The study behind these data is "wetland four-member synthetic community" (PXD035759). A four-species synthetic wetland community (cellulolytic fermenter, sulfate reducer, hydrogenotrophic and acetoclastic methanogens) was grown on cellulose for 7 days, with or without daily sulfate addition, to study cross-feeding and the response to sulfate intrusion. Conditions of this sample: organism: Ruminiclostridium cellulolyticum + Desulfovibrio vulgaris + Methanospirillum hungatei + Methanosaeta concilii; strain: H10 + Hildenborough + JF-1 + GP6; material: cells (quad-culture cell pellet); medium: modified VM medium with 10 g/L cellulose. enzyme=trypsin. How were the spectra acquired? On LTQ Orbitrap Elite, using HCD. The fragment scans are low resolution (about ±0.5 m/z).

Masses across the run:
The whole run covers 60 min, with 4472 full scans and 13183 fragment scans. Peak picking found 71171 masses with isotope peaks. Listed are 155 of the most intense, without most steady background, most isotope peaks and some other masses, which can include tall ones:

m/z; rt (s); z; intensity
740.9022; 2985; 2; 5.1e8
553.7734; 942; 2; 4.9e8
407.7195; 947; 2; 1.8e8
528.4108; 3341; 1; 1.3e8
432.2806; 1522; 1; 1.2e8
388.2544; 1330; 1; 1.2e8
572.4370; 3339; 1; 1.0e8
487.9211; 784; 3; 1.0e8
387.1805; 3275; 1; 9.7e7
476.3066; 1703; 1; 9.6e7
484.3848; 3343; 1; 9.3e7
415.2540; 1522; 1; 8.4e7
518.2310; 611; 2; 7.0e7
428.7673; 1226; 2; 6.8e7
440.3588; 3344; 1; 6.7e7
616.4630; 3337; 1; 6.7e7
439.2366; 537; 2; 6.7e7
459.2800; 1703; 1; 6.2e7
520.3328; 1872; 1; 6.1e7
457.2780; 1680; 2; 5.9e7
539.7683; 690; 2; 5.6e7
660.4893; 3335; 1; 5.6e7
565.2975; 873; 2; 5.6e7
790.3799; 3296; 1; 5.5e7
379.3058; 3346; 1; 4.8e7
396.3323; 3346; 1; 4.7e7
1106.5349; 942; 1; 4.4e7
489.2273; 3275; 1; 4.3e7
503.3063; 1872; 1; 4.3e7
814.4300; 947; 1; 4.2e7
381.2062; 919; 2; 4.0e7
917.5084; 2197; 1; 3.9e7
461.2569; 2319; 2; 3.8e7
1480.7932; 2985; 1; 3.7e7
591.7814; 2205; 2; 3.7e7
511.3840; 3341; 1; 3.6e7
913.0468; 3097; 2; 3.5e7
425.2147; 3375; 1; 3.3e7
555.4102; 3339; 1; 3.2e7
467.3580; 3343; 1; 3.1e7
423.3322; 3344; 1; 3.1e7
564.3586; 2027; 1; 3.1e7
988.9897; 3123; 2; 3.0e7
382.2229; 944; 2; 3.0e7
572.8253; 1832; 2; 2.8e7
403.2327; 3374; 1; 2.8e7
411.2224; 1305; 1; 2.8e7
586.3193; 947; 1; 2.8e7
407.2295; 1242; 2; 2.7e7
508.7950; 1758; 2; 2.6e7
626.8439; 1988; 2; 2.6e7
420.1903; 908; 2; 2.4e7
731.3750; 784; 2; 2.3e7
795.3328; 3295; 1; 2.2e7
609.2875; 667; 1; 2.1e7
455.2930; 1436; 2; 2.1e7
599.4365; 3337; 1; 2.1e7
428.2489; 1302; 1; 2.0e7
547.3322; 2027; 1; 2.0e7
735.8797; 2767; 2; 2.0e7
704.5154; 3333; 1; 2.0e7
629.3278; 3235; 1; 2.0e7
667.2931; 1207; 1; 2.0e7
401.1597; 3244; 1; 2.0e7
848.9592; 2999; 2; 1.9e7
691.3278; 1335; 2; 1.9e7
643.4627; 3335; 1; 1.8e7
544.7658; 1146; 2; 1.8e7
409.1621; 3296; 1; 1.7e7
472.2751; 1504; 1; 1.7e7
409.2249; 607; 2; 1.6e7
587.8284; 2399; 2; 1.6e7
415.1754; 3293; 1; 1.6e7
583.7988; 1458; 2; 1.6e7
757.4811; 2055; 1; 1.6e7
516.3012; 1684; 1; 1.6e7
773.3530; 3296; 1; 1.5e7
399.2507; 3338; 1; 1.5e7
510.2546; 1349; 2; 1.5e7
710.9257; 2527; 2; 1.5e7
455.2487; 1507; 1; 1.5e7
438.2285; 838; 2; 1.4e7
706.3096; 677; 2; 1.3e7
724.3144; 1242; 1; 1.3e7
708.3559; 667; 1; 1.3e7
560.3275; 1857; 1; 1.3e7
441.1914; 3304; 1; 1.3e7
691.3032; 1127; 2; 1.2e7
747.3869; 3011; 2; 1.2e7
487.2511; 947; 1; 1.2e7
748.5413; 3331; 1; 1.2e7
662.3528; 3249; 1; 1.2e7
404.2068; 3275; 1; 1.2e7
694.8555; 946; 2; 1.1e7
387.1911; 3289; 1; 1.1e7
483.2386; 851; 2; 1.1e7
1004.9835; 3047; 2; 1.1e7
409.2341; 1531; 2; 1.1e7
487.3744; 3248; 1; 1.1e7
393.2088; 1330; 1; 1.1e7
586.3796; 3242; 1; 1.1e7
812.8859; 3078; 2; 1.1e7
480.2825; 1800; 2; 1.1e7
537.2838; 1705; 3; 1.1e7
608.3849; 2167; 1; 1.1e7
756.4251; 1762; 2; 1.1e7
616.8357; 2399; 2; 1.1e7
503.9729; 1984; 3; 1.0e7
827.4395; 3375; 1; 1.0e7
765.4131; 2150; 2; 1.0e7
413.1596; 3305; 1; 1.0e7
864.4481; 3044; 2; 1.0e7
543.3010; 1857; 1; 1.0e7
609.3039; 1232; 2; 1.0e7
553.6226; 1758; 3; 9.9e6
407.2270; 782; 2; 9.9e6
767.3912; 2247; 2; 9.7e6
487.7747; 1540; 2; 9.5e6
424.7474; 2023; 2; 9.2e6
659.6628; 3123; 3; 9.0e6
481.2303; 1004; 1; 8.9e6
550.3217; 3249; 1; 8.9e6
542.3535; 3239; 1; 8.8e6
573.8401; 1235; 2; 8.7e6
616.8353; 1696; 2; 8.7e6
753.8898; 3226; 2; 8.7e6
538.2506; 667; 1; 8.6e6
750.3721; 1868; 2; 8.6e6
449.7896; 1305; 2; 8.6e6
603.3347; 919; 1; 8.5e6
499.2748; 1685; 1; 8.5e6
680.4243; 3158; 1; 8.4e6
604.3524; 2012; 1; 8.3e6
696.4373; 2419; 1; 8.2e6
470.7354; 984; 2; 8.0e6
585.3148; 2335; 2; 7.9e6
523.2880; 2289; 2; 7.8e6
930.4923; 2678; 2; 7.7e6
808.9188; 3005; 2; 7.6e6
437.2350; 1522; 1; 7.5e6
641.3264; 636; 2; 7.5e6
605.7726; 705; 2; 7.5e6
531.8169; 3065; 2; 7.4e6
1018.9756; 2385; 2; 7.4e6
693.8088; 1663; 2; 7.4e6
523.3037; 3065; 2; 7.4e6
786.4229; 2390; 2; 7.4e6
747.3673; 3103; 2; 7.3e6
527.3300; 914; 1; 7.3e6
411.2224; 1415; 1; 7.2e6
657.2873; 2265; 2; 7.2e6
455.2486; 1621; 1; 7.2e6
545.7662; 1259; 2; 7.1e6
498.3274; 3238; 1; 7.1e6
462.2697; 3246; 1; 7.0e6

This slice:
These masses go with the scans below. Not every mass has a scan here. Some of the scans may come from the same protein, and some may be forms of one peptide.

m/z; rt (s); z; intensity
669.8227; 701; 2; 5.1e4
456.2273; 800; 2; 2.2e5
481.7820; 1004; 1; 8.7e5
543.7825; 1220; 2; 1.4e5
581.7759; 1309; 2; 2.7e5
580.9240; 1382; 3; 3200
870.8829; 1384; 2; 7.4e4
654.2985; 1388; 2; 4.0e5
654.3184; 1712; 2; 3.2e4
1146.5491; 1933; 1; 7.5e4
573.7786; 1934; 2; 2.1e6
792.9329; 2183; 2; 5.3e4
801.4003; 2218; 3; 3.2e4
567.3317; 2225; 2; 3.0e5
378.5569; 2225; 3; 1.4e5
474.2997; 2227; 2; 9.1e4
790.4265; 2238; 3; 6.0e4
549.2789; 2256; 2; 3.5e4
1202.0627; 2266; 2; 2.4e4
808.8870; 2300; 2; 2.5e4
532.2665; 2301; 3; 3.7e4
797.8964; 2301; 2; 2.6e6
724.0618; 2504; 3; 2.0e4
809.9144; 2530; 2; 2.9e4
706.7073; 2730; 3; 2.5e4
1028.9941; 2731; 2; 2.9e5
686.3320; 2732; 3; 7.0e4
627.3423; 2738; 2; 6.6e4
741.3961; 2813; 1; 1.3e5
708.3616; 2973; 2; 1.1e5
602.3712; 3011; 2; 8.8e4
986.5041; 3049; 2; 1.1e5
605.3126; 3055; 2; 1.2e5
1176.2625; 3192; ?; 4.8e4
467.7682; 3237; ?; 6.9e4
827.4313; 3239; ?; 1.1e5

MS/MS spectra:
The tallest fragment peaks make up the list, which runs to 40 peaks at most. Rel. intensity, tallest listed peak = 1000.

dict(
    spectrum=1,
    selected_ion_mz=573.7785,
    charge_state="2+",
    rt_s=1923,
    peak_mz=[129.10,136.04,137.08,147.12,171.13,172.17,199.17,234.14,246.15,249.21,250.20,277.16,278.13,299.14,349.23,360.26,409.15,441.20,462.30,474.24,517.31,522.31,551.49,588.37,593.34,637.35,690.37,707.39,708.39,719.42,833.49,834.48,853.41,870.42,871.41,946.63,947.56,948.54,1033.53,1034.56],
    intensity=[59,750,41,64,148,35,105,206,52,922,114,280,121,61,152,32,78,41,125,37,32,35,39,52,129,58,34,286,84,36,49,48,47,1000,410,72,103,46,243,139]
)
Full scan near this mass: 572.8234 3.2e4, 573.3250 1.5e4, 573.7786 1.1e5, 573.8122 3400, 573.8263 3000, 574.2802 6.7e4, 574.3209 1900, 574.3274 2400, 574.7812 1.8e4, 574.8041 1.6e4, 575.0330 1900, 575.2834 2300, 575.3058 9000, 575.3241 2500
Ion assignments:
- 129.10: y(1)-18
- 136.04: immonium Y
- 147.12: y(1)
- 234.14: y(2)
- 249.21: a(2)
- 277.16: b(2)
- 349.23: y(3)
- 462.30: y(4)
- 517.31: y(8)^2+
- 593.34: y(5)
- 690.37: y(6)-17
- 707.39: y(6)
- 708.39: y(6) M+1
- 853.41: y(7)-17
- 870.42: y(7)
- 871.41: y(7) M+1
- 1033.53: y(8)
- 1034.56: y(8) M+1
Ranked matches:
#1 LYYNMLDSK (confidence 0.99)
Source protein: SEC-C motif domain protein (Ccel_2572, B8I6Q8)

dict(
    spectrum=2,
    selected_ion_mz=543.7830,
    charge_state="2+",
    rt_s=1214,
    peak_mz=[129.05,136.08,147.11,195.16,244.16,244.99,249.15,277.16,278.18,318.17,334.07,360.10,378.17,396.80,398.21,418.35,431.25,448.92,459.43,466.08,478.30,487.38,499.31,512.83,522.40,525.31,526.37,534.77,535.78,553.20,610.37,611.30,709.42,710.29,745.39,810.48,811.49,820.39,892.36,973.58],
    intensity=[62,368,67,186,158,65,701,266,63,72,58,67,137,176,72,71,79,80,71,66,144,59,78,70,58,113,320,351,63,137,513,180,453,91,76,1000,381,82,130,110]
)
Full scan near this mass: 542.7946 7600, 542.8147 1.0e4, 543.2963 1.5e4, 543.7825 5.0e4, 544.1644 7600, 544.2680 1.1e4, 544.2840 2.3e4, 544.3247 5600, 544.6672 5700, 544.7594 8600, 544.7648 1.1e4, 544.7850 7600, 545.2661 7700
Ion assignments:
- 136.08: immonium Y
- 244.16: y(2)-18
- 249.15: a(2)
- 277.16: b(2)
- 360.10: b(3)-18
- 378.17: b(3)
- 396.80: y(7)-18^2+
- 459.43: b(4)-18
- 478.30: y(8)-18^2+
- 487.38: y(8)^2+
- 534.77: precursor-18^2+
- 553.20: y(4)
- 610.37: y(5)
- 611.30: y(5) M+1
- 709.42: y(6)
- 710.29: y(6) M+1
- 810.48: y(7)
- 811.49: y(7) M+1
- 973.58: y(8)
Ranked matches:
#1 LYTVGQYSR (confidence 0.99)
Source protein: cellulase (Ccel_0649, B8I7A6)

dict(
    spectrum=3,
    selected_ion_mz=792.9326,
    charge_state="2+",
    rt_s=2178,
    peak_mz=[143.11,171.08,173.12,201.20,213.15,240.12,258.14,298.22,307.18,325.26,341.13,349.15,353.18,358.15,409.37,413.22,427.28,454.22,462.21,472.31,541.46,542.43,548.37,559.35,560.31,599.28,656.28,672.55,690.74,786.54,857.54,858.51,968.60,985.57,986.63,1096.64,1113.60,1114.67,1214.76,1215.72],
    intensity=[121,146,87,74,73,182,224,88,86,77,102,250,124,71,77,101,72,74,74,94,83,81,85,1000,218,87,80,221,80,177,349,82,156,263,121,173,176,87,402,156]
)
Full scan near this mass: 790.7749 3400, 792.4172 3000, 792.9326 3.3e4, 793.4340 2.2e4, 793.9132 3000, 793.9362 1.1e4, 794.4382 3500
Ion assignments:
- 143.11: a(2)
- 171.08: b(2)
- 240.12: b(3)-18
- 258.14: b(3)
- 349.15: y(3)
- 353.18: b(4)-18
- 454.22: b(5)-18
- 462.21: y(4)
- 472.31: b(5)
- 548.37: y(10)-18^2+
- 559.35: y(5)
- 560.31: y(5) M+1
- 672.55: y(6)
- 786.54: y(7)
- 857.54: y(8)
- 858.51: y(8) M+1
- 968.60: y(9)-17
- 985.57: y(9)
- 986.63: y(9) M+1
- 1096.64: y(10)-17
- 1113.60: y(10)
- 1114.67: y(10) M+1
- 1214.76: y(11)
- 1215.72: y(11) M+1
Ranked matches:
#1 GLSLTQQANLPLSDK (confidence 0.99)
Source protein: cellulase (Ccel_1236, Q0PRN3)

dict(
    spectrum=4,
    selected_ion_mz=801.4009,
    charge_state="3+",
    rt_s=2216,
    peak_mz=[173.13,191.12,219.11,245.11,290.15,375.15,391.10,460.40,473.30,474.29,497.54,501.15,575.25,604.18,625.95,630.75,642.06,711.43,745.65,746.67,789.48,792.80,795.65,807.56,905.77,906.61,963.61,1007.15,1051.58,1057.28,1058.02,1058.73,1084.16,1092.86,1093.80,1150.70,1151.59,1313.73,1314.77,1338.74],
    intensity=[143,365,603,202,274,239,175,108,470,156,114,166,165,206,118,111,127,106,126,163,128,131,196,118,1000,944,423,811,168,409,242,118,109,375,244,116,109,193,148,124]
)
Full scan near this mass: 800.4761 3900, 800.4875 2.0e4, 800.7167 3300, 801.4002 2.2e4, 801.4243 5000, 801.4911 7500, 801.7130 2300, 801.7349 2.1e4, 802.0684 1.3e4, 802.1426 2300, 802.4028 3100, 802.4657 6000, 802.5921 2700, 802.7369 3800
Ion assignments:
- 191.12: a(2)
- 219.11: b(2)
- 290.15: b(3)
- 391.10: b(4)
- 473.30: y(5)
- 474.29: y(5) M+1
- 575.25: b(6)-18
- 604.18: y(17)^3+
- 789.48: b(8)
- 795.65: precursor-18^3+
- 807.56: y(15)^2+
- 905.77: y(17)^2+
- 1051.58: y(10)
- 1057.28: y(20)^2+
- 1092.86: y(21)^2+
- 1150.70: y(11)
- 1313.73: y(12)
- 1314.77: y(12) M+1
Ranked matches:
#1 FAATSN[Deamidated]PVSNVYVTAYKDPATGK (confidence 0.50)
#2 FAATSNPVSN[Deamidated]VYVTAYKDPATGK (confidence 0.30)
The fragments leave the site open.
Source protein: cellulase (Ccel_0649, B8I7A6), if the peptide is right

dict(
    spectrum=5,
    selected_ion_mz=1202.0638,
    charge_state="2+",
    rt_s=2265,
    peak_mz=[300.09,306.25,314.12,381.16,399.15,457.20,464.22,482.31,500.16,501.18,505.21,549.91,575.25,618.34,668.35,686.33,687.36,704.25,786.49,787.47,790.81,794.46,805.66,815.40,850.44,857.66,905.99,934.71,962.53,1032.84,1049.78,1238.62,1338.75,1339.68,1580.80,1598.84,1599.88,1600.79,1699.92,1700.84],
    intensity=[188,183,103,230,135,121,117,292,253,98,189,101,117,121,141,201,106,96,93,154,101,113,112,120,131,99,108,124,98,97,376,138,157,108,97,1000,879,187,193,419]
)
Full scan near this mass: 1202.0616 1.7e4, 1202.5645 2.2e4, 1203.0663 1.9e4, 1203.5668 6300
Ion assignments:
- 306.25: b(3)
- 500.16: b(5)-18
- 501.18: b(5)-18 M+1
- 505.21: y(5)
- 618.34: y(6)
- 686.33: b(7)-18
- 687.36: b(7)-18 M+1
- 787.47: b(8)-18
- 805.66: b(8)
- 850.44: y(16)^2+
- 934.71: y(18)-18^2+
- 962.53: y(9)
- 1049.78: y(20)^2+ or y(10)
- 1338.75: y(13)
- 1339.68: y(13) M+1
- 1580.80: y(15)-18
- 1598.84: y(15)
- 1599.88: y(15) M+1
- 1699.92: y(16)
Ranked matches:
#1 GFTPDSVTPYTTSSTQDLAEGTK (confidence 0.90)
Source protein: cellulase (Ccel_0649, B8I7A6)

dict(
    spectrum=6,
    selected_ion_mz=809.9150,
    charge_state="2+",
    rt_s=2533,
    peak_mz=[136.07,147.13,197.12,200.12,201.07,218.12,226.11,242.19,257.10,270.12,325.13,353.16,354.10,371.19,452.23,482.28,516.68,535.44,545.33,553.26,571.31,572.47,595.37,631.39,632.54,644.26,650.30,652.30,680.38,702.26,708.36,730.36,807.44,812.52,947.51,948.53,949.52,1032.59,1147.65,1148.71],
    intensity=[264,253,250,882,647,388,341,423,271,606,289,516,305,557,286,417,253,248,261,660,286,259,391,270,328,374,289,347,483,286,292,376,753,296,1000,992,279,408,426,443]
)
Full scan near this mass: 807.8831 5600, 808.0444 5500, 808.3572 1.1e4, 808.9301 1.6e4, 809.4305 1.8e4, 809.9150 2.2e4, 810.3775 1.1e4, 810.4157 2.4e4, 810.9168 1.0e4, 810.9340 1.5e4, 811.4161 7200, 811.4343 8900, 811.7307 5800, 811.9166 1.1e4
Ion assignments:
- 136.07: immonium Y
- 197.12: b(2)
- 200.12: y(2)-18
- 218.12: y(2)
- 644.26: b(6)
- 807.44: b(7)
- 812.52: y(8)
- 1032.59: b(9)
Ranked matches:
#1 VPNLGYYPQAGQIQA (confidence 0.90)
Source protein: Uncharacterized protein (Ccel_2529, B8I692)

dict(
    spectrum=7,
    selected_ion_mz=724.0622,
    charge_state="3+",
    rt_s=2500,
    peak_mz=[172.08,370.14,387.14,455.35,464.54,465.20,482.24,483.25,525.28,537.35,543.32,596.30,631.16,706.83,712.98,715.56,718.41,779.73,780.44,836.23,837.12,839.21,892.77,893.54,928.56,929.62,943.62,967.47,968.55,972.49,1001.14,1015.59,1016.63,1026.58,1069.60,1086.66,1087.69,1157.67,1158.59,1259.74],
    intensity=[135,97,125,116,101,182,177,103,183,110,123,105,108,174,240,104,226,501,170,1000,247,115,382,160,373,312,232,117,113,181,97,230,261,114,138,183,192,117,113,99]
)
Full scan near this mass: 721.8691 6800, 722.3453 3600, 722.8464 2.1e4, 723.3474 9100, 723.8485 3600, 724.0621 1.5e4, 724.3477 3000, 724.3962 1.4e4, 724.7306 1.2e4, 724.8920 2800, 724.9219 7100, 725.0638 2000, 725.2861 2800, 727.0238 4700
Ion assignments:
- 172.08: b(2)
- 370.14: b(4)-17
- 387.14: b(4)
- 482.24: b(5)-18
- 596.30: b(6)-17
- 718.41: y(6)
- 779.73: y(15)^2+
- 836.23: y(16)^2+
- 892.77: y(17)^2+
- 928.56: y(8)
- 1015.59: y(9)
- 1069.60: y(10)-17
- 1086.66: y(10)
- 1157.67: y(11)
Ranked matches:
#1 GNNTLILDATAASPLSNEKIK (confidence 0.99)
Source protein: Uncharacterized protein (Ccel_2529, B8I692)

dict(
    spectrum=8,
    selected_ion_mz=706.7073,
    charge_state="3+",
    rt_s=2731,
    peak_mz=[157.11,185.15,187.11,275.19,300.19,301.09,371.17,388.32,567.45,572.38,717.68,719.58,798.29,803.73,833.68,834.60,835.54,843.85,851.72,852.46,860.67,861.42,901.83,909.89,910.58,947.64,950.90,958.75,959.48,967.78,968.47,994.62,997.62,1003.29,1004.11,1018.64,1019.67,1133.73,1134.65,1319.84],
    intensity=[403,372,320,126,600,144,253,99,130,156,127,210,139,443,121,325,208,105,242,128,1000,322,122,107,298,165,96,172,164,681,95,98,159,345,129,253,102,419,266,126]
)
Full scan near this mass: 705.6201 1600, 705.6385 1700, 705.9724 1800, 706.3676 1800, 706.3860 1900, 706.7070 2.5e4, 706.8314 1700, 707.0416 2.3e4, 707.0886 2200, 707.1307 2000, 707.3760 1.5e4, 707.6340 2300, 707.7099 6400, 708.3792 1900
Ion assignments:
- 157.11: a(2)
- 185.15: b(2)
- 275.19: y(2)
- 300.19: b(3)
- 388.32: y(3)
- 567.45: y(10)^2+
- 572.38: y(5)
- 717.68: y(13)^2+
- 719.58: y(6)
- 803.73: y(15)^2+
- 834.60: y(7)
- 835.54: y(7) M+1
- 851.72: y(16)-18^2+
- 860.67: y(16)^2+
- 909.89: y(17)^2+
- 947.64: y(8)
- 958.75: y(18)-18^2+
- 967.78: y(18)^2+
- 968.47: b(10)-17
- 1003.29: y(19)^2+
- 1018.64: y(9)
- 1019.67: y(9) M+1
- 1133.73: y(10)
- 1134.65: y(10) M+1
- 1319.84: y(12)
Ranked matches:
#1 LADVNGDNSVDAIDFALIKK (confidence 0.99)
Source protein: cellulase (Ccel_0649, B8I7A6)

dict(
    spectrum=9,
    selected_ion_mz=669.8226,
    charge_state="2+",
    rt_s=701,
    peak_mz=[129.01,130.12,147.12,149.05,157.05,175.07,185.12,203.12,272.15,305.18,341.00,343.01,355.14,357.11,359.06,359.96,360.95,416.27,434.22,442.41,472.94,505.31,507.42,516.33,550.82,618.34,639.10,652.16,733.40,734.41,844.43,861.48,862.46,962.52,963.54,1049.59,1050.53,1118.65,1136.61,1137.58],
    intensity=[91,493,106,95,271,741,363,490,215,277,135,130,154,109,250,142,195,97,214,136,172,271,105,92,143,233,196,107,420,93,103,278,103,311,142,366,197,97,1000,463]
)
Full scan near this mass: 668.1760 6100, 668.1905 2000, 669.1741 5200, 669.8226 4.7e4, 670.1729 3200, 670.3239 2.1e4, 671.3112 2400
Against scan 5, this peptide measures about 1064.48 Da lighter. Recurring here: that scan's y(5), y(6) and y(9).
Ion assignments:
- 130.12: y(1)-17
- 147.12: y(1)
- 175.07: a(2)
- 185.12: b(2)-18
- 203.12: b(2)
- 272.15: b(3)-18
- 305.18: y(3)
- 416.27: y(4)-18
- 434.22: y(4)
- 472.94: y(9)-18^2+
- 505.31: y(5)
- 516.33: y(10)-18^2+
- 618.34: y(6)
- 733.40: y(7)
- 734.41: y(7) M+1
- 844.43: y(8)-17
- 861.48: y(8)
- 862.46: y(8) M+1
- 962.52: y(9)
- 963.54: y(9) M+1
- 1049.59: y(10)
- 1050.53: y(10) M+1
- 1118.65: y(11)-18
- 1136.61: y(11)
- 1137.58: y(11) M+1
Ranked matches:
#1 TTSSTQDLAEGTK (confidence 0.99)
Source protein: cellulase (Ccel_0649, B8I7A6)

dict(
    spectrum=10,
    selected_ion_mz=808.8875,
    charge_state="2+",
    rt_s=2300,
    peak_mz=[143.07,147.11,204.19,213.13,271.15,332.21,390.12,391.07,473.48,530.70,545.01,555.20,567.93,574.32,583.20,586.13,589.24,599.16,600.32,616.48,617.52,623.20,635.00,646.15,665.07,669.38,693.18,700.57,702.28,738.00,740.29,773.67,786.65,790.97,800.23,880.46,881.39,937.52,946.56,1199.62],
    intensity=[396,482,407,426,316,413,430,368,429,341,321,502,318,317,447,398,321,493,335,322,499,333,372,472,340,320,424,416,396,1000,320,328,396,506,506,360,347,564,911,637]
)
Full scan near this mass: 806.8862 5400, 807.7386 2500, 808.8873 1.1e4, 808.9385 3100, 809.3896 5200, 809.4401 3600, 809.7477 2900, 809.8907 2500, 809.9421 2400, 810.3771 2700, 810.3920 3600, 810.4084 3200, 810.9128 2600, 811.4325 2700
Ion assignments: -
Ranked matches: none found

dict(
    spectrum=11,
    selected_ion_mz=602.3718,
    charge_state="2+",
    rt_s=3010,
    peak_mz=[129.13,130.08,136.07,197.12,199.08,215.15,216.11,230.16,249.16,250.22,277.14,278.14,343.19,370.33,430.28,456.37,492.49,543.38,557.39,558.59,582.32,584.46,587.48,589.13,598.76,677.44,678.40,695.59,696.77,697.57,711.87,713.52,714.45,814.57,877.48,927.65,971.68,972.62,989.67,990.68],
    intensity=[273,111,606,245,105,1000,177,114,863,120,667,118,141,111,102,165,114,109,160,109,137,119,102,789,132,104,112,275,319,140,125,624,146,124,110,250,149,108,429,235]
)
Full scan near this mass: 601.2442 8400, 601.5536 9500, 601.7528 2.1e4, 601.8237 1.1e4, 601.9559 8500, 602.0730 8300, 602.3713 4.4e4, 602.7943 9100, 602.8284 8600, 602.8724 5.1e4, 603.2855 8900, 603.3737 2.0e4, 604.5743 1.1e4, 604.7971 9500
Ion assignments:
- 197.12: y(2)-18
- 215.15: y(2)
- 249.16: a(2)
- 277.14: b(2)
- 456.37: y(4)
- 557.39: y(5)
- 814.57: y(8)
- 927.65: y(9)
- 971.68: b(9)-18
- 989.67: b(9)
- 990.68: b(9) M+1
Ranked matches:
#1 YLLGSITKLPV (confidence 0.99)
Source protein: cellulase (Ccel_0649, B8I7A6)

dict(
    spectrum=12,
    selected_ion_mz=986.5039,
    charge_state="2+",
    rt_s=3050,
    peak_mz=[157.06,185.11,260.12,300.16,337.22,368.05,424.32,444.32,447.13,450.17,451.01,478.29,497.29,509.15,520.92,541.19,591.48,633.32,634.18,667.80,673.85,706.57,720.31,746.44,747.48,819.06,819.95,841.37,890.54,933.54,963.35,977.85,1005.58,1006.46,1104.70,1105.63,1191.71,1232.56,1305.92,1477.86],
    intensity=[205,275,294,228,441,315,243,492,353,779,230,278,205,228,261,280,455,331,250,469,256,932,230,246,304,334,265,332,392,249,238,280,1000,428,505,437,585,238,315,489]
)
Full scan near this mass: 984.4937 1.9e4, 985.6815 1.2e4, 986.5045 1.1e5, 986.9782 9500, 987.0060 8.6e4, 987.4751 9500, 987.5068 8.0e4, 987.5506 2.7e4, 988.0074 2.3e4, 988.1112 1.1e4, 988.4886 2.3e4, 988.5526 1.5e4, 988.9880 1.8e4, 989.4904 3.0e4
Ion assignments:
- 157.06: a(2)
- 185.11: b(2)
- 260.12: y(2)
- 444.32: y(4)
- 478.29: b(5)-17
- 591.48: y(5)
- 706.57: y(6)
- 890.54: y(8)
- 977.85: precursor-18^2+
- 1005.58: y(9)
- 1006.46: y(9) M+1
- 1104.70: y(10)
- 1105.63: y(10) M+1
- 1191.71: y(11)
- 1305.92: y(12)
- 1477.86: y(14)
Ranked matches:
#1 LAD[Dehydrated]VNGDNSVDAIDFALIK (confidence 0.40)
#2 LADVNGD[Dehydrated]NSVDAIDFALIK (confidence 0.25)
The fragments leave the site open.
Source protein: cellulase (Ccel_0649, B8I7A6), if the peptide is right

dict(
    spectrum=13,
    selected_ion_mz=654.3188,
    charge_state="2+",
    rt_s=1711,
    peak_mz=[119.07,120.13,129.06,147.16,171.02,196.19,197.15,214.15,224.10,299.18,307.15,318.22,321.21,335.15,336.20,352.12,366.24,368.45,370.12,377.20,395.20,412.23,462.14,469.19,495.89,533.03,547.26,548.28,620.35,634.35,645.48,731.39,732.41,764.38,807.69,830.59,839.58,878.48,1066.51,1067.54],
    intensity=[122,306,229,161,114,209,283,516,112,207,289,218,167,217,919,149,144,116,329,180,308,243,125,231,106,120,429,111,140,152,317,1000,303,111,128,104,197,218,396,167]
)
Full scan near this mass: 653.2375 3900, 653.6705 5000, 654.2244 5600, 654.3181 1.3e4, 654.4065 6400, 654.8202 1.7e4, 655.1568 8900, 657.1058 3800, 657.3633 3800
Ion assignments:
- 120.13: immonium F
- 129.06: y(1)-18
- 147.16: y(1)
- 214.15: a(2)
- 224.10: b(2)-18
- 335.15: y(3)
- 366.24: y(7)^2+
- 412.23: b(4)-18
- 547.26: y(5)
- 548.28: y(5) M+1
- 634.35: y(6)
- 645.48: precursor-18^2+
- 731.39: y(7)
- 732.41: y(7) M+1
- 878.48: y(8)
- 1066.51: y(10)
- 1067.54: y(10) M+1
Ranked matches:
#1 QISTFPSPDGMK (confidence 0.99)
Source protein: cellulase (Ccel_0649, B8I7A6)

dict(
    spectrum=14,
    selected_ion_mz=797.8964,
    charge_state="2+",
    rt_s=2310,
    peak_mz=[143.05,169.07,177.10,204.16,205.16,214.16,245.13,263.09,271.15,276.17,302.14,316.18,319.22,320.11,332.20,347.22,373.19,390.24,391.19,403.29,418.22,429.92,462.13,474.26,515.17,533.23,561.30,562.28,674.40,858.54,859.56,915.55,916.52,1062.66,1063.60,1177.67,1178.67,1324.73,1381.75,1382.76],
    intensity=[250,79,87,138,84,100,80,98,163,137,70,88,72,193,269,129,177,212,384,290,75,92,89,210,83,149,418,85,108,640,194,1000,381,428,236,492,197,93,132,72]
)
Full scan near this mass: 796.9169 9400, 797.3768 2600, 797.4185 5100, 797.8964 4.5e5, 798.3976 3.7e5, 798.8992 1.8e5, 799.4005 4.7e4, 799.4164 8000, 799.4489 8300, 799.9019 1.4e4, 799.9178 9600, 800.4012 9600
Ion assignments:
- 143.05: b(2)
- 204.16: y(2)
- 214.16: b(3)
- 271.15: b(4)
- 332.20: y(4)
- 390.24: a(5)
- 403.29: y(5)
- 418.22: b(5)
- 429.92: y(10)^2+
- 474.26: y(6)
- 515.17: b(6)-18
- 533.23: b(6)
- 561.30: y(7)
- 562.28: y(7) M+1
- 674.40: y(8)
- 858.54: y(10)
- 859.56: y(10) M+1
- 915.55: y(11)
- 916.52: y(11) M+1
- 1062.66: y(12)
- 1063.60: y(12) M+1
- 1177.67: y(13)
- 1178.67: y(13) M+1
- 1324.73: y(14)
- 1381.75: y(15)
- 1382.76: y(15) M+1
Ranked matches:
#1 AAAGFDFGPSISAAGAGK (confidence 0.99)
Source protein: Uncharacterized protein (Ccel_2529, B8I692)

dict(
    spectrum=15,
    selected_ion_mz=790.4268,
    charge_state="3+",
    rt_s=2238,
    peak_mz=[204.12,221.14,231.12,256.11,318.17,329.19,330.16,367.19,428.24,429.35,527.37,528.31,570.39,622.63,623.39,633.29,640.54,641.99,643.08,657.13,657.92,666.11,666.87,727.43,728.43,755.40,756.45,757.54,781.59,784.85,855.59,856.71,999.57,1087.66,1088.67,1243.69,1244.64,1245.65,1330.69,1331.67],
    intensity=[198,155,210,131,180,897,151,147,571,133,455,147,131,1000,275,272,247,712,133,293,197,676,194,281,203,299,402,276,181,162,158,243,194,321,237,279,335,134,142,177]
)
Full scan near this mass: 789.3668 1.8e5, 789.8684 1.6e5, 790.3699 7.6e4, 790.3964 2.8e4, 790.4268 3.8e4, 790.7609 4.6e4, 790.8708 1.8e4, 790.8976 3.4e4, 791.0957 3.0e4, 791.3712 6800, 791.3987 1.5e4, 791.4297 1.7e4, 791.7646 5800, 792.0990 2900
Ion assignments:
- 329.19: y(3)
- 428.24: y(4)
- 429.35: y(4) M+1
- 527.37: y(5)
- 528.31: y(5) M+1
- 640.54: y(6)
- 641.99: y(12)^2+
- 727.43: y(7)
- 855.59: y(8)
- 1087.66: b(11)
- 1088.67: b(11) M+1
Ranked matches:
#1 IKGTTISDLGTPNTDQSLVVPGR (confidence 0.90)
Source protein: Uncharacterized protein (Ccel_2529, B8I692)

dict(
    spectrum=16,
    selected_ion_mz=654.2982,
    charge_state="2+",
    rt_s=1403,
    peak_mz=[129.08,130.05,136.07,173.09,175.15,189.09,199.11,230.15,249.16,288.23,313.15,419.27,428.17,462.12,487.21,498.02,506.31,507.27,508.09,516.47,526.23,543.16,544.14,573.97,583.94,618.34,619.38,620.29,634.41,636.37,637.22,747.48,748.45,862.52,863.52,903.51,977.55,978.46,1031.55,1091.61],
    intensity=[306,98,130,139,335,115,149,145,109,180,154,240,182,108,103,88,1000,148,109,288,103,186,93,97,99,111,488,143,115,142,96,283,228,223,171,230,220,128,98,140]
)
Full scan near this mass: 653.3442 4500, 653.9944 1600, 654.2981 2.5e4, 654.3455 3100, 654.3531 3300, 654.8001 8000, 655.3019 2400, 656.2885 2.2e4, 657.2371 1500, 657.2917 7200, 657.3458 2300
Ion assignments:
- 175.15: y(1)
- 189.09: a(2)
- 199.11: b(2)-18
- 288.23: y(2)
- 313.15: b(3)-18
- 419.27: y(3)
- 428.17: b(4)-18
- 506.31: y(4)
- 507.27: y(4) M+1
- 543.16: b(5)-18
- 619.38: y(5)
- 620.29: y(5) M+1
- 747.48: y(6)
- 862.52: y(7)
- 977.55: y(8)
- 978.46: y(8) M+1
- 1091.61: y(9)
Ranked matches:
#1 ESNDDQISMIR (confidence 0.99)
Source protein: cellulase (Ccel_0649, B8I7A6)

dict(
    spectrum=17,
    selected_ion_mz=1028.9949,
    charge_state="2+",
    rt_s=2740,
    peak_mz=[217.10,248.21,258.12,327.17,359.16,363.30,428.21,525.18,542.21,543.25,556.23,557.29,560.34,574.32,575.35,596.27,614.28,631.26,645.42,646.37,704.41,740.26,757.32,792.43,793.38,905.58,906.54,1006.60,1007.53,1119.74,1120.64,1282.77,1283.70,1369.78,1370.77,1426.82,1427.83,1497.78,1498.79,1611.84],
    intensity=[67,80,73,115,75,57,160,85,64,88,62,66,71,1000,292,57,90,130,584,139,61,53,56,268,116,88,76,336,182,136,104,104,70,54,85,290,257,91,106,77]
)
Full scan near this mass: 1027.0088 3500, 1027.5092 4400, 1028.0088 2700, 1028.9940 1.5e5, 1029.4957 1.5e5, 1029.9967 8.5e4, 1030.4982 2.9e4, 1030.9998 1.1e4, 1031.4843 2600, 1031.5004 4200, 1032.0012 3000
Ion assignments:
- 248.21: y(2)
- 258.12: b(3)
- 359.16: b(4)
- 363.30: y(3)
- 428.21: b(5)-18
- 542.21: b(6)-18
- 543.25: b(6)-17
- 556.23: y(5)-18
- 557.29: y(5)-17
- 574.32: y(5)
- 575.35: y(5) M+1
- 614.28: b(7)-17
- 631.26: b(7)
- 645.42: y(6)
- 646.37: y(6) M+1
- 757.32: b(9)-18
- 792.43: y(7)
- 793.38: y(7) M+1
- 905.58: y(8)
- 1006.60: y(9)
- 1007.53: y(9) M+1
- 1119.74: y(10)
- 1120.64: y(10) M+1
- 1282.77: y(11)
- 1283.70: y(11) M+1
- 1369.78: y(12)
- 1426.82: y(13)
- 1427.83: y(13) M+1
- 1497.78: y(14)
- 1498.79: y(14) M+1
- 1611.84: y(15)
Ranked matches:
#1 AADTSNAGSYITLFAPNDTK (confidence 0.99)
Source protein: Uncharacterized protein (Ccel_2529, B8I692)

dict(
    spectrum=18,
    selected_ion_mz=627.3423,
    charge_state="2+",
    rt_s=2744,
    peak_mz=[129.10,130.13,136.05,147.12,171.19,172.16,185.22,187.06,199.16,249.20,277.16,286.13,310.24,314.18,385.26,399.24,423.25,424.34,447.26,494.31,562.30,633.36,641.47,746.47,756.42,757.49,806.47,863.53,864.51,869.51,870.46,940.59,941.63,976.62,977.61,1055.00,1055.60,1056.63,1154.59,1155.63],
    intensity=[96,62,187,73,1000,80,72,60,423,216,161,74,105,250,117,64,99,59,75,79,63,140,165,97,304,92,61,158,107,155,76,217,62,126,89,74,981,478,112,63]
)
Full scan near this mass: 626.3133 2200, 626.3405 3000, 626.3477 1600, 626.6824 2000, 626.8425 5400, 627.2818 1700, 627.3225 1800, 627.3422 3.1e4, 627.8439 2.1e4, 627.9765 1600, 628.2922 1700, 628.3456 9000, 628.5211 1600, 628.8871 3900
Ion assignments:
- 129.10: y(1)-18
- 136.05: immonium Y
- 147.12: y(1)
- 171.19: a(2)
- 199.16: b(2)
- 286.13: a(3)
- 310.24: y(2)
- 314.18: b(3)
- 385.26: b(4)
- 423.25: y(3)
- 494.31: y(4)
- 641.47: y(5)
- 756.42: y(6)
- 757.49: y(6) M+1
- 869.51: y(7)
- 870.46: y(7) M+1
- 940.59: y(8)
- 941.63: y(8) M+1
- 1055.60: y(9)
- 1056.63: y(9) M+1
- 1154.59: y(10)
- 1155.63: y(10) M+1
Ranked matches:
#1 VVDAIDFALYK (confidence 0.99)
Source protein: cellulase (Ccel_0649, B8I7A6)

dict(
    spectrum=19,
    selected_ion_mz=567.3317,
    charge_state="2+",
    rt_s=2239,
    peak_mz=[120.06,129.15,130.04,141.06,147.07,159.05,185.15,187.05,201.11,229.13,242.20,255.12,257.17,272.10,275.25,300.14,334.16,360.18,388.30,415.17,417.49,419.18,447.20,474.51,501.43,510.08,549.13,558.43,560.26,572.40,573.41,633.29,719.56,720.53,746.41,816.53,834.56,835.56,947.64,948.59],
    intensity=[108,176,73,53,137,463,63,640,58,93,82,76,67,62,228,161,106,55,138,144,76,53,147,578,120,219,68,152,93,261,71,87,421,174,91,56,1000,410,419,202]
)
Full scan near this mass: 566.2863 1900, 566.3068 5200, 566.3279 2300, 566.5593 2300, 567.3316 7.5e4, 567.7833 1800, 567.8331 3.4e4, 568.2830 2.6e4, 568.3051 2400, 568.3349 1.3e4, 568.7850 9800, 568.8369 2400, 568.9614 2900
Ion assignments:
- 120.06: immonium F
- 129.15: y(1)-18
- 147.07: y(1)
- 159.05: a(2)
- 187.05: b(2)
- 257.17: y(2)-18
- 272.10: a(3)
- 275.25: y(2)
- 300.14: b(3)
- 360.18: y(6)^2+
- 388.30: y(3)
- 415.17: b(4)
- 474.51: y(8)^2+
- 501.43: y(4)
- 510.08: y(9)^2+
- 558.43: precursor-18^2+
- 572.40: y(5)
- 573.41: y(5) M+1
- 633.29: b(6)
- 719.56: y(6)
- 720.53: y(6) M+1
- 746.41: b(7)
- 816.53: y(7)-18
- 834.56: y(7)
- 835.56: y(7) M+1
- 947.64: y(8)
- 948.59: y(8) M+1
Ranked matches:
#1 DAIDFALLKK (confidence 0.25)
#2 DALDFALLKK (confidence 0.25)
#3 DAIDFALIKK (confidence 0.25)
#4 DALDFALIKK (confidence 0.15)
Mass alone cannot separate the I and L versions.
Source protein: cellulase (Ccel_0649, B8I7A6)

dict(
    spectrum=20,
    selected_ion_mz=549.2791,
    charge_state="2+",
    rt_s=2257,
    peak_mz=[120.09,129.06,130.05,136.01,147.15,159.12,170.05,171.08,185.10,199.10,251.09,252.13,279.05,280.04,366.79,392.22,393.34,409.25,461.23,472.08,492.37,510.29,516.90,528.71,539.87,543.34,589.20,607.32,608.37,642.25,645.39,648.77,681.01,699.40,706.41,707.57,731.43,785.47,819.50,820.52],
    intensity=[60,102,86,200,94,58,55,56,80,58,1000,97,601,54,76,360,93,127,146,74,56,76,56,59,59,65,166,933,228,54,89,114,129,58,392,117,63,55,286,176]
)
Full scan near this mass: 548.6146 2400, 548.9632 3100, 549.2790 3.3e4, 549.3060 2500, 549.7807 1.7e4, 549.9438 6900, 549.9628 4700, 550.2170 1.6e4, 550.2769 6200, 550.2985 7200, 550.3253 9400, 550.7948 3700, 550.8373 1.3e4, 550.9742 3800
Ion assignments:
- 120.09: immonium F
- 129.06: y(1)-18
- 136.01: immonium Y
- 147.15: y(1)
- 251.09: a(2)
- 279.05: b(2)
- 392.22: b(3)
- 393.34: b(3) M+1
- 409.25: y(3)
- 492.37: y(4)-18
- 510.29: y(4)
- 607.32: y(5)
- 608.37: y(5) M+1
- 706.41: y(6)
- 707.57: y(6) M+1
- 819.50: y(7)
- 820.52: y(7) M+1
Ranked matches:
#1 DYLVPTFDK (confidence 0.99)
Source protein: cellulase (Ccel_0649, B8I7A6)

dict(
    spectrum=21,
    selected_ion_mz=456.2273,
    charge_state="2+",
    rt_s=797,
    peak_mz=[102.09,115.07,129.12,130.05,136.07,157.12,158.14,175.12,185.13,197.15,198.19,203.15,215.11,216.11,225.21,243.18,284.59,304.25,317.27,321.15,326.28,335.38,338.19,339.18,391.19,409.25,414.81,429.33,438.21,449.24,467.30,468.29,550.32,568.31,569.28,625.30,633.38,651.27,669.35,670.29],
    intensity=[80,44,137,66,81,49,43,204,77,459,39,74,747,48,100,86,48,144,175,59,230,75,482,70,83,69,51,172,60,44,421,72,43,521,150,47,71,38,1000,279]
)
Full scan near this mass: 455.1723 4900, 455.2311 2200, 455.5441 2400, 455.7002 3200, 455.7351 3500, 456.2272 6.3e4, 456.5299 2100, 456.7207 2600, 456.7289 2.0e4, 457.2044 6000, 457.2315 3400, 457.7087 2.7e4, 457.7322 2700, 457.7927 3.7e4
Ion assignments:
- 102.09: a(1)
- 136.07: immonium Y
- 157.12: y(1)-18
- 175.12: y(1)
- 215.11: a(2)
- 225.21: b(2)-18
- 243.18: b(2)
- 321.15: y(2)-17
- 326.28: b(3)-18 or y(5)-18^2+
- 335.38: y(5)^2+
- 338.19: y(2)
- 449.24: y(3)-18
- 467.30: y(3)
- 468.29: y(3) M+1
- 550.32: y(4)-18
- 568.31: y(4)
- 569.28: y(4) M+1
- 651.27: y(5)-18
- 669.35: y(5)
- 670.29: y(5) M+1
Ranked matches:
#1 EITTEYR (confidence 0.99)
Source protein: SEC-C motif domain protein (Ccel_2572, B8I6Q8)

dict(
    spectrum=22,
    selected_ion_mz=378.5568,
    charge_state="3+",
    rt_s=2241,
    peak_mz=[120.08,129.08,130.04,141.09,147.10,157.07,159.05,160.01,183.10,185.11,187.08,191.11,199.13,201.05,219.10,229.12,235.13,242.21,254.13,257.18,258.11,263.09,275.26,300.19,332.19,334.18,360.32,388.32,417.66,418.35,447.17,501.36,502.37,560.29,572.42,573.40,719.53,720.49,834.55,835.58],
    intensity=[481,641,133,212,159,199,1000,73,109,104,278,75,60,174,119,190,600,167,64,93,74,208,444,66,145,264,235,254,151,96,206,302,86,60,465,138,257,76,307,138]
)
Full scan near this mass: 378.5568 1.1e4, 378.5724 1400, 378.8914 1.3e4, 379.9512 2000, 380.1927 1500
Ion assignments:
- 120.08: immonium F
- 129.08: y(1)-18
- 147.10: y(1)
- 159.05: a(2)
- 187.08: b(2)
- 257.18: y(2)-18
- 275.26: y(2)
- 300.19: b(3)
- 360.32: y(6)^2+
- 388.32: y(3)
- 417.66: y(7)^2+
- 501.36: y(4)
- 502.37: y(4) M+1
- 572.42: y(5)
- 573.40: y(5) M+1
- 719.53: y(6)
- 720.49: y(6) M+1
- 834.55: y(7)
- 835.58: y(7) M+1
Ranked matches:
#1 DAIDFALLKK (confidence 0.25)
#2 DALDFALLKK (confidence 0.25)
#3 DAIDFALIKK (confidence 0.25)
#4 DALDFALIKK (confidence 0.15)
Mass alone cannot separate the I and L versions.
Source protein: cellulase (Ccel_0649, B8I7A6)

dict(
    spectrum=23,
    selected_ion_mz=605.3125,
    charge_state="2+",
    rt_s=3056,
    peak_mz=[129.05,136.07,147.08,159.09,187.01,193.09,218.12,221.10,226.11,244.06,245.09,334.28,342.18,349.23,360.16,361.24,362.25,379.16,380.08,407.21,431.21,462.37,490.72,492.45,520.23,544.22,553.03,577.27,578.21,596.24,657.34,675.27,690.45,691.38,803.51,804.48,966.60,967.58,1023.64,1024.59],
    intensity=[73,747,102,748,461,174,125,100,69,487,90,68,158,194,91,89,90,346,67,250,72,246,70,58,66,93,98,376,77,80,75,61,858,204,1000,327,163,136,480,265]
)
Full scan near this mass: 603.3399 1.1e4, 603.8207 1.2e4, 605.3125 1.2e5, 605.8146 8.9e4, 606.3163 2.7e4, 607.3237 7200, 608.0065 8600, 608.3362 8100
Ion assignments:
- 129.05: y(1)-18
- 136.07: immonium Y
- 147.08: y(1)
- 159.09: a(2)
- 187.01: b(2)
- 218.12: y(2)
- 226.11: b(3)-18
- 244.06: b(3)
- 349.23: y(3)
- 379.16: a(4)
- 407.21: b(4)
- 462.37: y(4)
- 492.45: a(5)
- 520.23: b(5)
- 577.27: y(5)
- 578.21: y(5) M+1
- 596.24: precursor-18^2+
- 690.45: y(6)
- 691.38: y(6) M+1
- 803.51: y(7)
- 804.48: y(7) M+1
- 966.60: y(8)
- 1023.64: y(9)
- 1024.59: y(9) M+1
Ranked matches:
#1 DAGYLLDLMAK (confidence 0.99)
Source protein: AMP-dependent synthetase and ligase (Ccel_0974, B8I976)

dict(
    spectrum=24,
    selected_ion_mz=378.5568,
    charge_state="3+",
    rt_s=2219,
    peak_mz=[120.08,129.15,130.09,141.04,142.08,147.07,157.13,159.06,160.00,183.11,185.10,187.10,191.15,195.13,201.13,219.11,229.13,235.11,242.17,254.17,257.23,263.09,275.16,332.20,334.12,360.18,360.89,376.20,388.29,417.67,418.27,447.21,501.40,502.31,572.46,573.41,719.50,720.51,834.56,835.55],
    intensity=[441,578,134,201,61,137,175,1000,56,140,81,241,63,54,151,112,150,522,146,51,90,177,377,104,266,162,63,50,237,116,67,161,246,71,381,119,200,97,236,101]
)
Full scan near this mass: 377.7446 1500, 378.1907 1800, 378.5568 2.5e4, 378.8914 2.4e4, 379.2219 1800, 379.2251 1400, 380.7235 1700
Ion assignments:
- 120.08: immonium F
- 129.15: y(1)-18
- 147.07: y(1)
- 159.06: a(2)
- 187.10: b(2)
- 195.13: y(3)^2+
- 257.23: y(2)-18
- 275.16: y(2)
- 360.18: y(6)^2+
- 388.29: y(3)
- 417.67: y(7)^2+
- 501.40: y(4)
- 502.31: y(4) M+1
- 572.46: y(5)
- 573.41: y(5) M+1
- 719.50: y(6)
- 720.51: y(6) M+1
- 834.56: y(7)
- 835.55: y(7) M+1
Ranked matches:
#1 DAIDFALLKK (confidence 0.25)
#2 DALDFALLKK (confidence 0.25)
#3 DAIDFALIKK (confidence 0.25)
#4 DALDFALIKK (confidence 0.15)
Mass alone cannot separate the I and L versions.
Source protein: cellulase (Ccel_0649, B8I7A6)

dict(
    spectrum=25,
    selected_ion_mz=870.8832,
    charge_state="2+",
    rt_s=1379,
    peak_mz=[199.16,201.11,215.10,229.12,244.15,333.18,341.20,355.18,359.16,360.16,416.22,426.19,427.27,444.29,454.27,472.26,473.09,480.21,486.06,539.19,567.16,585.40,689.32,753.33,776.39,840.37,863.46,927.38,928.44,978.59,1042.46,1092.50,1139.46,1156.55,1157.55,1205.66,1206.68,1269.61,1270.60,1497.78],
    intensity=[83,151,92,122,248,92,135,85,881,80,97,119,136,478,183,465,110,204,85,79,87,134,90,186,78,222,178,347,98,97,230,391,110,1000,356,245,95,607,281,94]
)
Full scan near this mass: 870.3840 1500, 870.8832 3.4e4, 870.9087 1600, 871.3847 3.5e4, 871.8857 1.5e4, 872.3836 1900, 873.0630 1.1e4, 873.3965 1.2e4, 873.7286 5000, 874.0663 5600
Ion assignments:
- 244.15: b(3)
- 333.18: y(3)
- 341.20: b(4)-18
- 359.16: b(4)
- 360.16: b(4) M+1
- 444.29: a(5)
- 454.27: b(5)-18
- 472.26: b(5)
- 473.09: b(5) M+1
- 480.21: y(4)
- 585.40: b(6)
- 753.33: y(7)
- 840.37: y(8)
- 927.38: y(9)
- 928.44: y(9) M+1
- 1042.46: y(10)
- 1139.46: y(11)-17
- 1156.55: y(11)
- 1157.55: y(11) M+1
- 1269.61: y(12)
- 1270.60: y(12) M+1
- 1497.78: y(14)
Ranked matches:
#1 SGVDIINDSSGTDM[Oxidation]GEK (confidence 0.99)
Source protein: Competence protein ComEA helix-hairpin-helix repeat protein (Ccel_1371, B8I1C7)

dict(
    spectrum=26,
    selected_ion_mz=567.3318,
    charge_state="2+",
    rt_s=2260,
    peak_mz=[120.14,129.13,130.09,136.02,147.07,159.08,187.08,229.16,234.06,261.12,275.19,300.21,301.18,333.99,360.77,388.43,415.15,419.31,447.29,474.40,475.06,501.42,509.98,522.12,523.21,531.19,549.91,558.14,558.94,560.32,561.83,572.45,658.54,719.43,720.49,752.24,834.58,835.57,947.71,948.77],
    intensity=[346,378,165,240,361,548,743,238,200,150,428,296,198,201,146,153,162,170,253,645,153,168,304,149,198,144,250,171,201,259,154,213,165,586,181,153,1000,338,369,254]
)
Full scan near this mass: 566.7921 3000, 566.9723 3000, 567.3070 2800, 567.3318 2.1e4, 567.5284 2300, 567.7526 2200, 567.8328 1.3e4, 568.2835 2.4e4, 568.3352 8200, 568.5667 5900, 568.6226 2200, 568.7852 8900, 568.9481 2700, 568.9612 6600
Ion assignments:
- 120.14: immonium F
- 129.13: y(1)-18
- 147.07: y(1)
- 159.08: a(2)
- 187.08: b(2)
- 275.19: y(2)
- 300.21: b(3)
- 388.43: y(3)
- 415.15: b(4)
- 474.40: y(8)^2+
- 501.42: y(4)
- 509.98: y(9)^2+
- 572.45: y(5)
- 719.43: y(6)
- 720.49: y(6) M+1
- 834.58: y(7)
- 835.57: y(7) M+1
- 947.71: y(8)
- 948.77: y(8) M+1
Ranked matches:
#1 DAIDFALLKK (confidence 0.25)
#2 DALDFALLKK (confidence 0.25)
#3 DAIDFALIKK (confidence 0.25)
#4 DALDFALIKK (confidence 0.15)
Mass alone cannot separate the I and L versions.
Source protein: cellulase (Ccel_0649, B8I7A6)

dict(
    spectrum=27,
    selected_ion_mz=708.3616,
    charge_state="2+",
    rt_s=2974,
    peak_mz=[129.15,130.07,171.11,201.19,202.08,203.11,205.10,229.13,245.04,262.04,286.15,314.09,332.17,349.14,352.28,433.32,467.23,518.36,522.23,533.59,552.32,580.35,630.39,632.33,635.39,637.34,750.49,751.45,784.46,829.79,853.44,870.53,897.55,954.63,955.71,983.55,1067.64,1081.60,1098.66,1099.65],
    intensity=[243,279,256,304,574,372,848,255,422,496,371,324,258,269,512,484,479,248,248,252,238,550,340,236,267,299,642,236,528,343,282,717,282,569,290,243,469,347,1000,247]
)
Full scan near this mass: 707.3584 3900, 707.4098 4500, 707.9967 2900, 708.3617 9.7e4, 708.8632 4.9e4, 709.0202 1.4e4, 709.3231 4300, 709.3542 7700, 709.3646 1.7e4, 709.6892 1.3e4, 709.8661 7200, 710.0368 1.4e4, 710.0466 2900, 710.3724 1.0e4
Ion assignments:
- 130.07: y(1)-18
- 205.10: b(2)
- 262.04: y(2)
- 332.17: y(3)-17
- 349.14: y(3)
- 433.32: b(4)
- 518.36: a(5)
- 632.33: y(6)
- 784.46: b(7)
- 853.44: y(8)-17
- 870.53: y(8)
- 897.55: b(8)
- 954.63: b(9)
- 955.71: b(9) M+1
- 983.55: y(9)
- 1067.64: b(10)
- 1098.66: y(10)
- 1099.65: y(10) M+1
Ranked matches:
#1 FGIDITHIGISNE (confidence 0.99)
Source protein: cellulase (Ccel_0649, B8I7A6)

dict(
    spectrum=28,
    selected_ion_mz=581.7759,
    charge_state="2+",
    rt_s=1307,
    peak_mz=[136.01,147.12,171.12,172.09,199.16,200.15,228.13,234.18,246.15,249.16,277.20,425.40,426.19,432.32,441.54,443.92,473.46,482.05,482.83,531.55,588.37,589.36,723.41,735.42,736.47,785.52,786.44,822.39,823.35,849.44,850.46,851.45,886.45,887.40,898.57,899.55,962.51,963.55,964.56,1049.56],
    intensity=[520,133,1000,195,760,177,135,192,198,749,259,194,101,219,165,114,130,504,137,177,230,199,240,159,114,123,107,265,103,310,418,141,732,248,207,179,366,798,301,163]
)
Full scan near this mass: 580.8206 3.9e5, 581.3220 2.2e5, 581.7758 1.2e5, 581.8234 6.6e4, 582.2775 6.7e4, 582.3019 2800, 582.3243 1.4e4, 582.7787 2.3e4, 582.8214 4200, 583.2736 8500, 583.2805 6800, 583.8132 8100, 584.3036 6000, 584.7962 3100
Relative to scan 1, the neutral mass is about 15.99 Da heavier. Shared peaks include scan 1's b(2), y(1) and y(2). Moved by the same mass: that scan's y(6) to 723.41, y(7) to 886.45, y(8) to 1049.56.
Ion assignments:
- 136.01: immonium Y
- 147.12: y(1)
- 234.18: y(2)
- 249.16: a(2)
- 277.20: b(2)
- 443.92: y(7)^2+
- 723.41: y(6)
- 886.45: y(7)
- 887.40: y(7) M+1
- 1049.56: y(8)
Ranked matches:
#1 LYYNM[Oxidation]LDSK (confidence 0.99)
Source protein: SEC-C motif domain protein (Ccel_2572, B8I6Q8)

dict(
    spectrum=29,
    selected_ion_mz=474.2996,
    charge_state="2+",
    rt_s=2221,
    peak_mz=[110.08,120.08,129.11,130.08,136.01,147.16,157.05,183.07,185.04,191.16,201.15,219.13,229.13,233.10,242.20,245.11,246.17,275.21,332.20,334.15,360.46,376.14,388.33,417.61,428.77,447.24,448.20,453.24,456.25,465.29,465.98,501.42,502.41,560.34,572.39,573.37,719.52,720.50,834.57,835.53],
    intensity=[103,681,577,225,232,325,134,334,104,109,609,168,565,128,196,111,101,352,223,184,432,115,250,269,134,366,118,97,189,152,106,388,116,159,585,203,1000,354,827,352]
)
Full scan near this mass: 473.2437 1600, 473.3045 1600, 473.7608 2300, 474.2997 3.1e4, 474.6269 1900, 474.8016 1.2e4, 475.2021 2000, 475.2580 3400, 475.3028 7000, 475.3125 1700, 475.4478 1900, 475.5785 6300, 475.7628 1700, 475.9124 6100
Ion assignments:
- 120.08: immonium F
- 129.11: y(1)-18
- 147.16: y(1)
- 201.15: a(2)
- 229.13: b(2)
- 275.21: y(2)
- 360.46: y(6)^2+
- 376.14: b(3)
- 388.33: y(3)
- 447.24: b(4)
- 448.20: b(4) M+1
- 465.29: precursor-18^2+
- 501.42: y(4)
- 502.41: y(4) M+1
- 560.34: b(5)
- 572.39: y(5)
- 573.37: y(5) M+1
- 719.52: y(6)
- 720.50: y(6) M+1
- 834.57: y(7)
- 835.53: y(7) M+1
Ranked matches:
#1 LDFALIKK (confidence 0.40)
#2 IDFALIKK (confidence 0.40)
#3 IDFALLKK (confidence 0.15)
#4 LDFALLKK (confidence 0.05)
Mass alone cannot separate the I and L versions.
Source protein: cellulase (Ccel_0649, B8I7A6)

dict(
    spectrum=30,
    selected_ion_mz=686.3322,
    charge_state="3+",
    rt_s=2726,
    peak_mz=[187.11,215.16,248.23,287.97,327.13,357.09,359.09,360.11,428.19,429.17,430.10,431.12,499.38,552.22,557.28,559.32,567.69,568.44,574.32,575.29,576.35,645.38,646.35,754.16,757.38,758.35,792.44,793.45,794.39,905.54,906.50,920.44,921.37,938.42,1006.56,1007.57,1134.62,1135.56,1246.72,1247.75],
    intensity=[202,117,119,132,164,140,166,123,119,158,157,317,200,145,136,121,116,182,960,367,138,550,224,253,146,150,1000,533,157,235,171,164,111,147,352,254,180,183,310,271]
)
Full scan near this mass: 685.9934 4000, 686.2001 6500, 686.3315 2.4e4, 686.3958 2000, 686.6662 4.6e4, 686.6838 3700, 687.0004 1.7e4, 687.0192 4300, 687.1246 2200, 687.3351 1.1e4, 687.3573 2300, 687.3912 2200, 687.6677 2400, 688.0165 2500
The same neutral mass as scan 17, in a different charge state and at about the same time. Recurring here: that scan's b(4), y(2), y(5), y(6), y(7), y(8) and y(9).
Ion assignments:
- 248.23: y(2)
- 287.97: y(5)^2+
- 359.09: b(4)
- 428.19: b(5)-18
- 557.28: y(5)-17
- 574.32: y(5)
- 575.29: y(5) M+1
- 645.38: y(6)
- 646.35: y(6) M+1
- 757.38: b(9)-18
- 758.35: b(9)-17
- 792.44: y(7)
- 793.45: y(7) M+1
- 905.54: y(8)
- 906.50: y(8) M+1
- 920.44: b(10)-18
- 921.37: b(10)-18 M+1
- 938.42: b(10)
- 1006.56: y(9)
- 1007.57: y(9) M+1
- 1135.56: b(12)-17
Ranked matches:
#1 AADTSNAGSYITLFAPNDTK (confidence 0.90)
Source protein: Uncharacterized protein (Ccel_2529, B8I692)

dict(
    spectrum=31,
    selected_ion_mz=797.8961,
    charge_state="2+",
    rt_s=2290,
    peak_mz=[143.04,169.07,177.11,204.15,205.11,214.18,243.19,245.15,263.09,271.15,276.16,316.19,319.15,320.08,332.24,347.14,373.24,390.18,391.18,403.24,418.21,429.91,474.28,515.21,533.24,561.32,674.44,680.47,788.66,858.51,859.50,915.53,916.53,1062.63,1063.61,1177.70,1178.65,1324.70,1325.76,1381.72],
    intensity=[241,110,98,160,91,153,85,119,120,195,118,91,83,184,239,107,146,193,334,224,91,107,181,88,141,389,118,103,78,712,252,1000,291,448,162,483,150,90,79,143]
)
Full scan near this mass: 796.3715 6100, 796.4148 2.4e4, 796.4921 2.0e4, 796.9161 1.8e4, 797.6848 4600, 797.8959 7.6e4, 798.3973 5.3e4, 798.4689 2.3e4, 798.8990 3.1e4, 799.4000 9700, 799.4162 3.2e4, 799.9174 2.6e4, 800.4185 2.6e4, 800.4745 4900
The same precursor as scan 14 and at about the same time. The peaks in common include scan 14's y(8), y(10), y(10)^2+, y(11), y(12), y(13), y(14) and y(15).
Ion assignments:
- 143.04: b(2)
- 204.15: y(2)
- 214.18: b(3)
- 243.19: a(4)
- 271.15: b(4)
- 332.24: y(4)
- 390.18: a(5)
- 403.24: y(5)
- 418.21: b(5)
- 429.91: y(10)^2+
- 474.28: y(6)
- 515.21: b(6)-18
- 533.24: b(6)
- 561.32: y(7)
- 674.44: y(8)
- 680.47: b(7)
- 788.66: precursor-18^2+
- 858.51: y(10)
- 859.50: y(10) M+1
- 915.53: y(11)
- 916.53: y(11) M+1
- 1062.63: y(12)
- 1063.61: y(12) M+1
- 1177.70: y(13)
- 1178.65: y(13) M+1
- 1324.70: y(14)
- 1325.76: y(14) M+1
- 1381.72: y(15)
Ranked matches:
#1 AAAGFDFGPSISAAGAGK (confidence 0.99)
Source protein: Uncharacterized protein (Ccel_2529, B8I692)

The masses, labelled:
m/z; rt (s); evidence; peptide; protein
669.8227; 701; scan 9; TTSSTQDLAEGTK; cellulase (B8I7A6)
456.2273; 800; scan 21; EITTEYR; SEC-C motif domain protein (B8I6Q8)
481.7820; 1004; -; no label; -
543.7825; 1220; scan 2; LYTVGQYSR; cellulase (B8I7A6)
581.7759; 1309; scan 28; LYYNM[Oxidation]LDSK; SEC-C motif domain protein (B8I6Q8)
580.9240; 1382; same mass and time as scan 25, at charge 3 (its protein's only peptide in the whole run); SGVDIINDSSGTDM[Oxidation]GEK; Competence protein ComEA helix-hairpin-helix repeat protein (B8I1C7) (rests on one peptide)
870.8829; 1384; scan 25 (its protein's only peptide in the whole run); SGVDIINDSSGTDM[Oxidation]GEK; Competence protein ComEA helix-hairpin-helix repeat protein (B8I1C7) (rests on one peptide)
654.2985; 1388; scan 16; ESNDDQISMIR; cellulase (B8I7A6)
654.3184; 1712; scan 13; QISTFPSPDGMK; cellulase (B8I7A6)
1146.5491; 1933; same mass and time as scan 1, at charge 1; LYYNMLDSK; SEC-C motif domain protein (B8I6Q8)
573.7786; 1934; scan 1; LYYNMLDSK; SEC-C motif domain protein (B8I6Q8)
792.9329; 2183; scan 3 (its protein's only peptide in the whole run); GLSLTQQANLPLSDK; cellulase (Q0PRN3) (rests on one peptide)
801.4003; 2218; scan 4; FAATSN[Deamidated]PVSNVYVTAYKDPATGK (uncertain); cellulase (B8I7A6), if the peptide is right
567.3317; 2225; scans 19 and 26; DAIDFALLKK (I or L uncertain); cellulase (B8I7A6)
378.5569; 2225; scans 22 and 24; DAIDFALLKK (I or L uncertain); cellulase (B8I7A6)
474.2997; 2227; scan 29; LDFALIKK (I or L uncertain); cellulase (B8I7A6)
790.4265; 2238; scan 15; IKGTTISDLGTPNTDQSLVVPGR; Uncharacterized protein (B8I692)
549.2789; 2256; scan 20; DYLVPTFDK; cellulase (B8I7A6)
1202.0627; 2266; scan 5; GFTPDSVTPYTTSSTQDLAEGTK; cellulase (B8I7A6)
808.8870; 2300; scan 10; no label; -
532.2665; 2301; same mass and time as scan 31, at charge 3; AAAGFDFGPSISAAGAGK; Uncharacterized protein (B8I692)
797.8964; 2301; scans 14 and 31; AAAGFDFGPSISAAGAGK; Uncharacterized protein (B8I692)
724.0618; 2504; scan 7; GNNTLILDATAASPLSNEKIK; Uncharacterized protein (B8I692)
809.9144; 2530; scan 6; VPNLGYYPQAGQIQA; Uncharacterized protein (B8I692)
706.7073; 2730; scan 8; LADVNGDNSVDAIDFALIKK; cellulase (B8I7A6)
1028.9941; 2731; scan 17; AADTSNAGSYITLFAPNDTK; Uncharacterized protein (B8I692)
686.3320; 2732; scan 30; AADTSNAGSYITLFAPNDTK; Uncharacterized protein (B8I692)
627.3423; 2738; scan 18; VVDAIDFALYK; cellulase (B8I7A6)
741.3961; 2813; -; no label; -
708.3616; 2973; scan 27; FGIDITHIGISNE; cellulase (B8I7A6)
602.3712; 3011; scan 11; YLLGSITKLPV; cellulase (B8I7A6)
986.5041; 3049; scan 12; LAD[Dehydrated]VNGDNSVDAIDFALIK (only a guess); cellulase (B8I7A6), if the peptide is right
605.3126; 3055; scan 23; DAGYLLDLMAK; AMP-dependent synthetase and ligase (B8I976)
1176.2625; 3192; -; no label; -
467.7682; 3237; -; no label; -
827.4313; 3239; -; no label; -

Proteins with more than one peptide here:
- Scans 1, 21 and 28: 2 peptides of SEC-C motif domain protein (Ccel_2572, B8I6Q8). These scans cover residues 99-107 and 128-134 of its 164 residues.
- Scans 2, 5, 8, 9, 11, 13, 16, 18, 19, 20, 22, 24, 26, 27 and 29: 12 peptides of cellulase (Ccel_0649, B8I7A6). These scans cover residues 117-127, 183-195, 218-226, 353-361, 413-435, 474-484 and 490-532 of its 532 residues. Scans 4 and 12 may belong here too.
- Scans 6, 7, 14, 15, 17, 30 and 31: 5 peptides of Uncharacterized protein (Ccel_2529, B8I692). These scans cover residues 536-553, 562-582, 597-619, 627-646 and 705-719 of its 944 residues.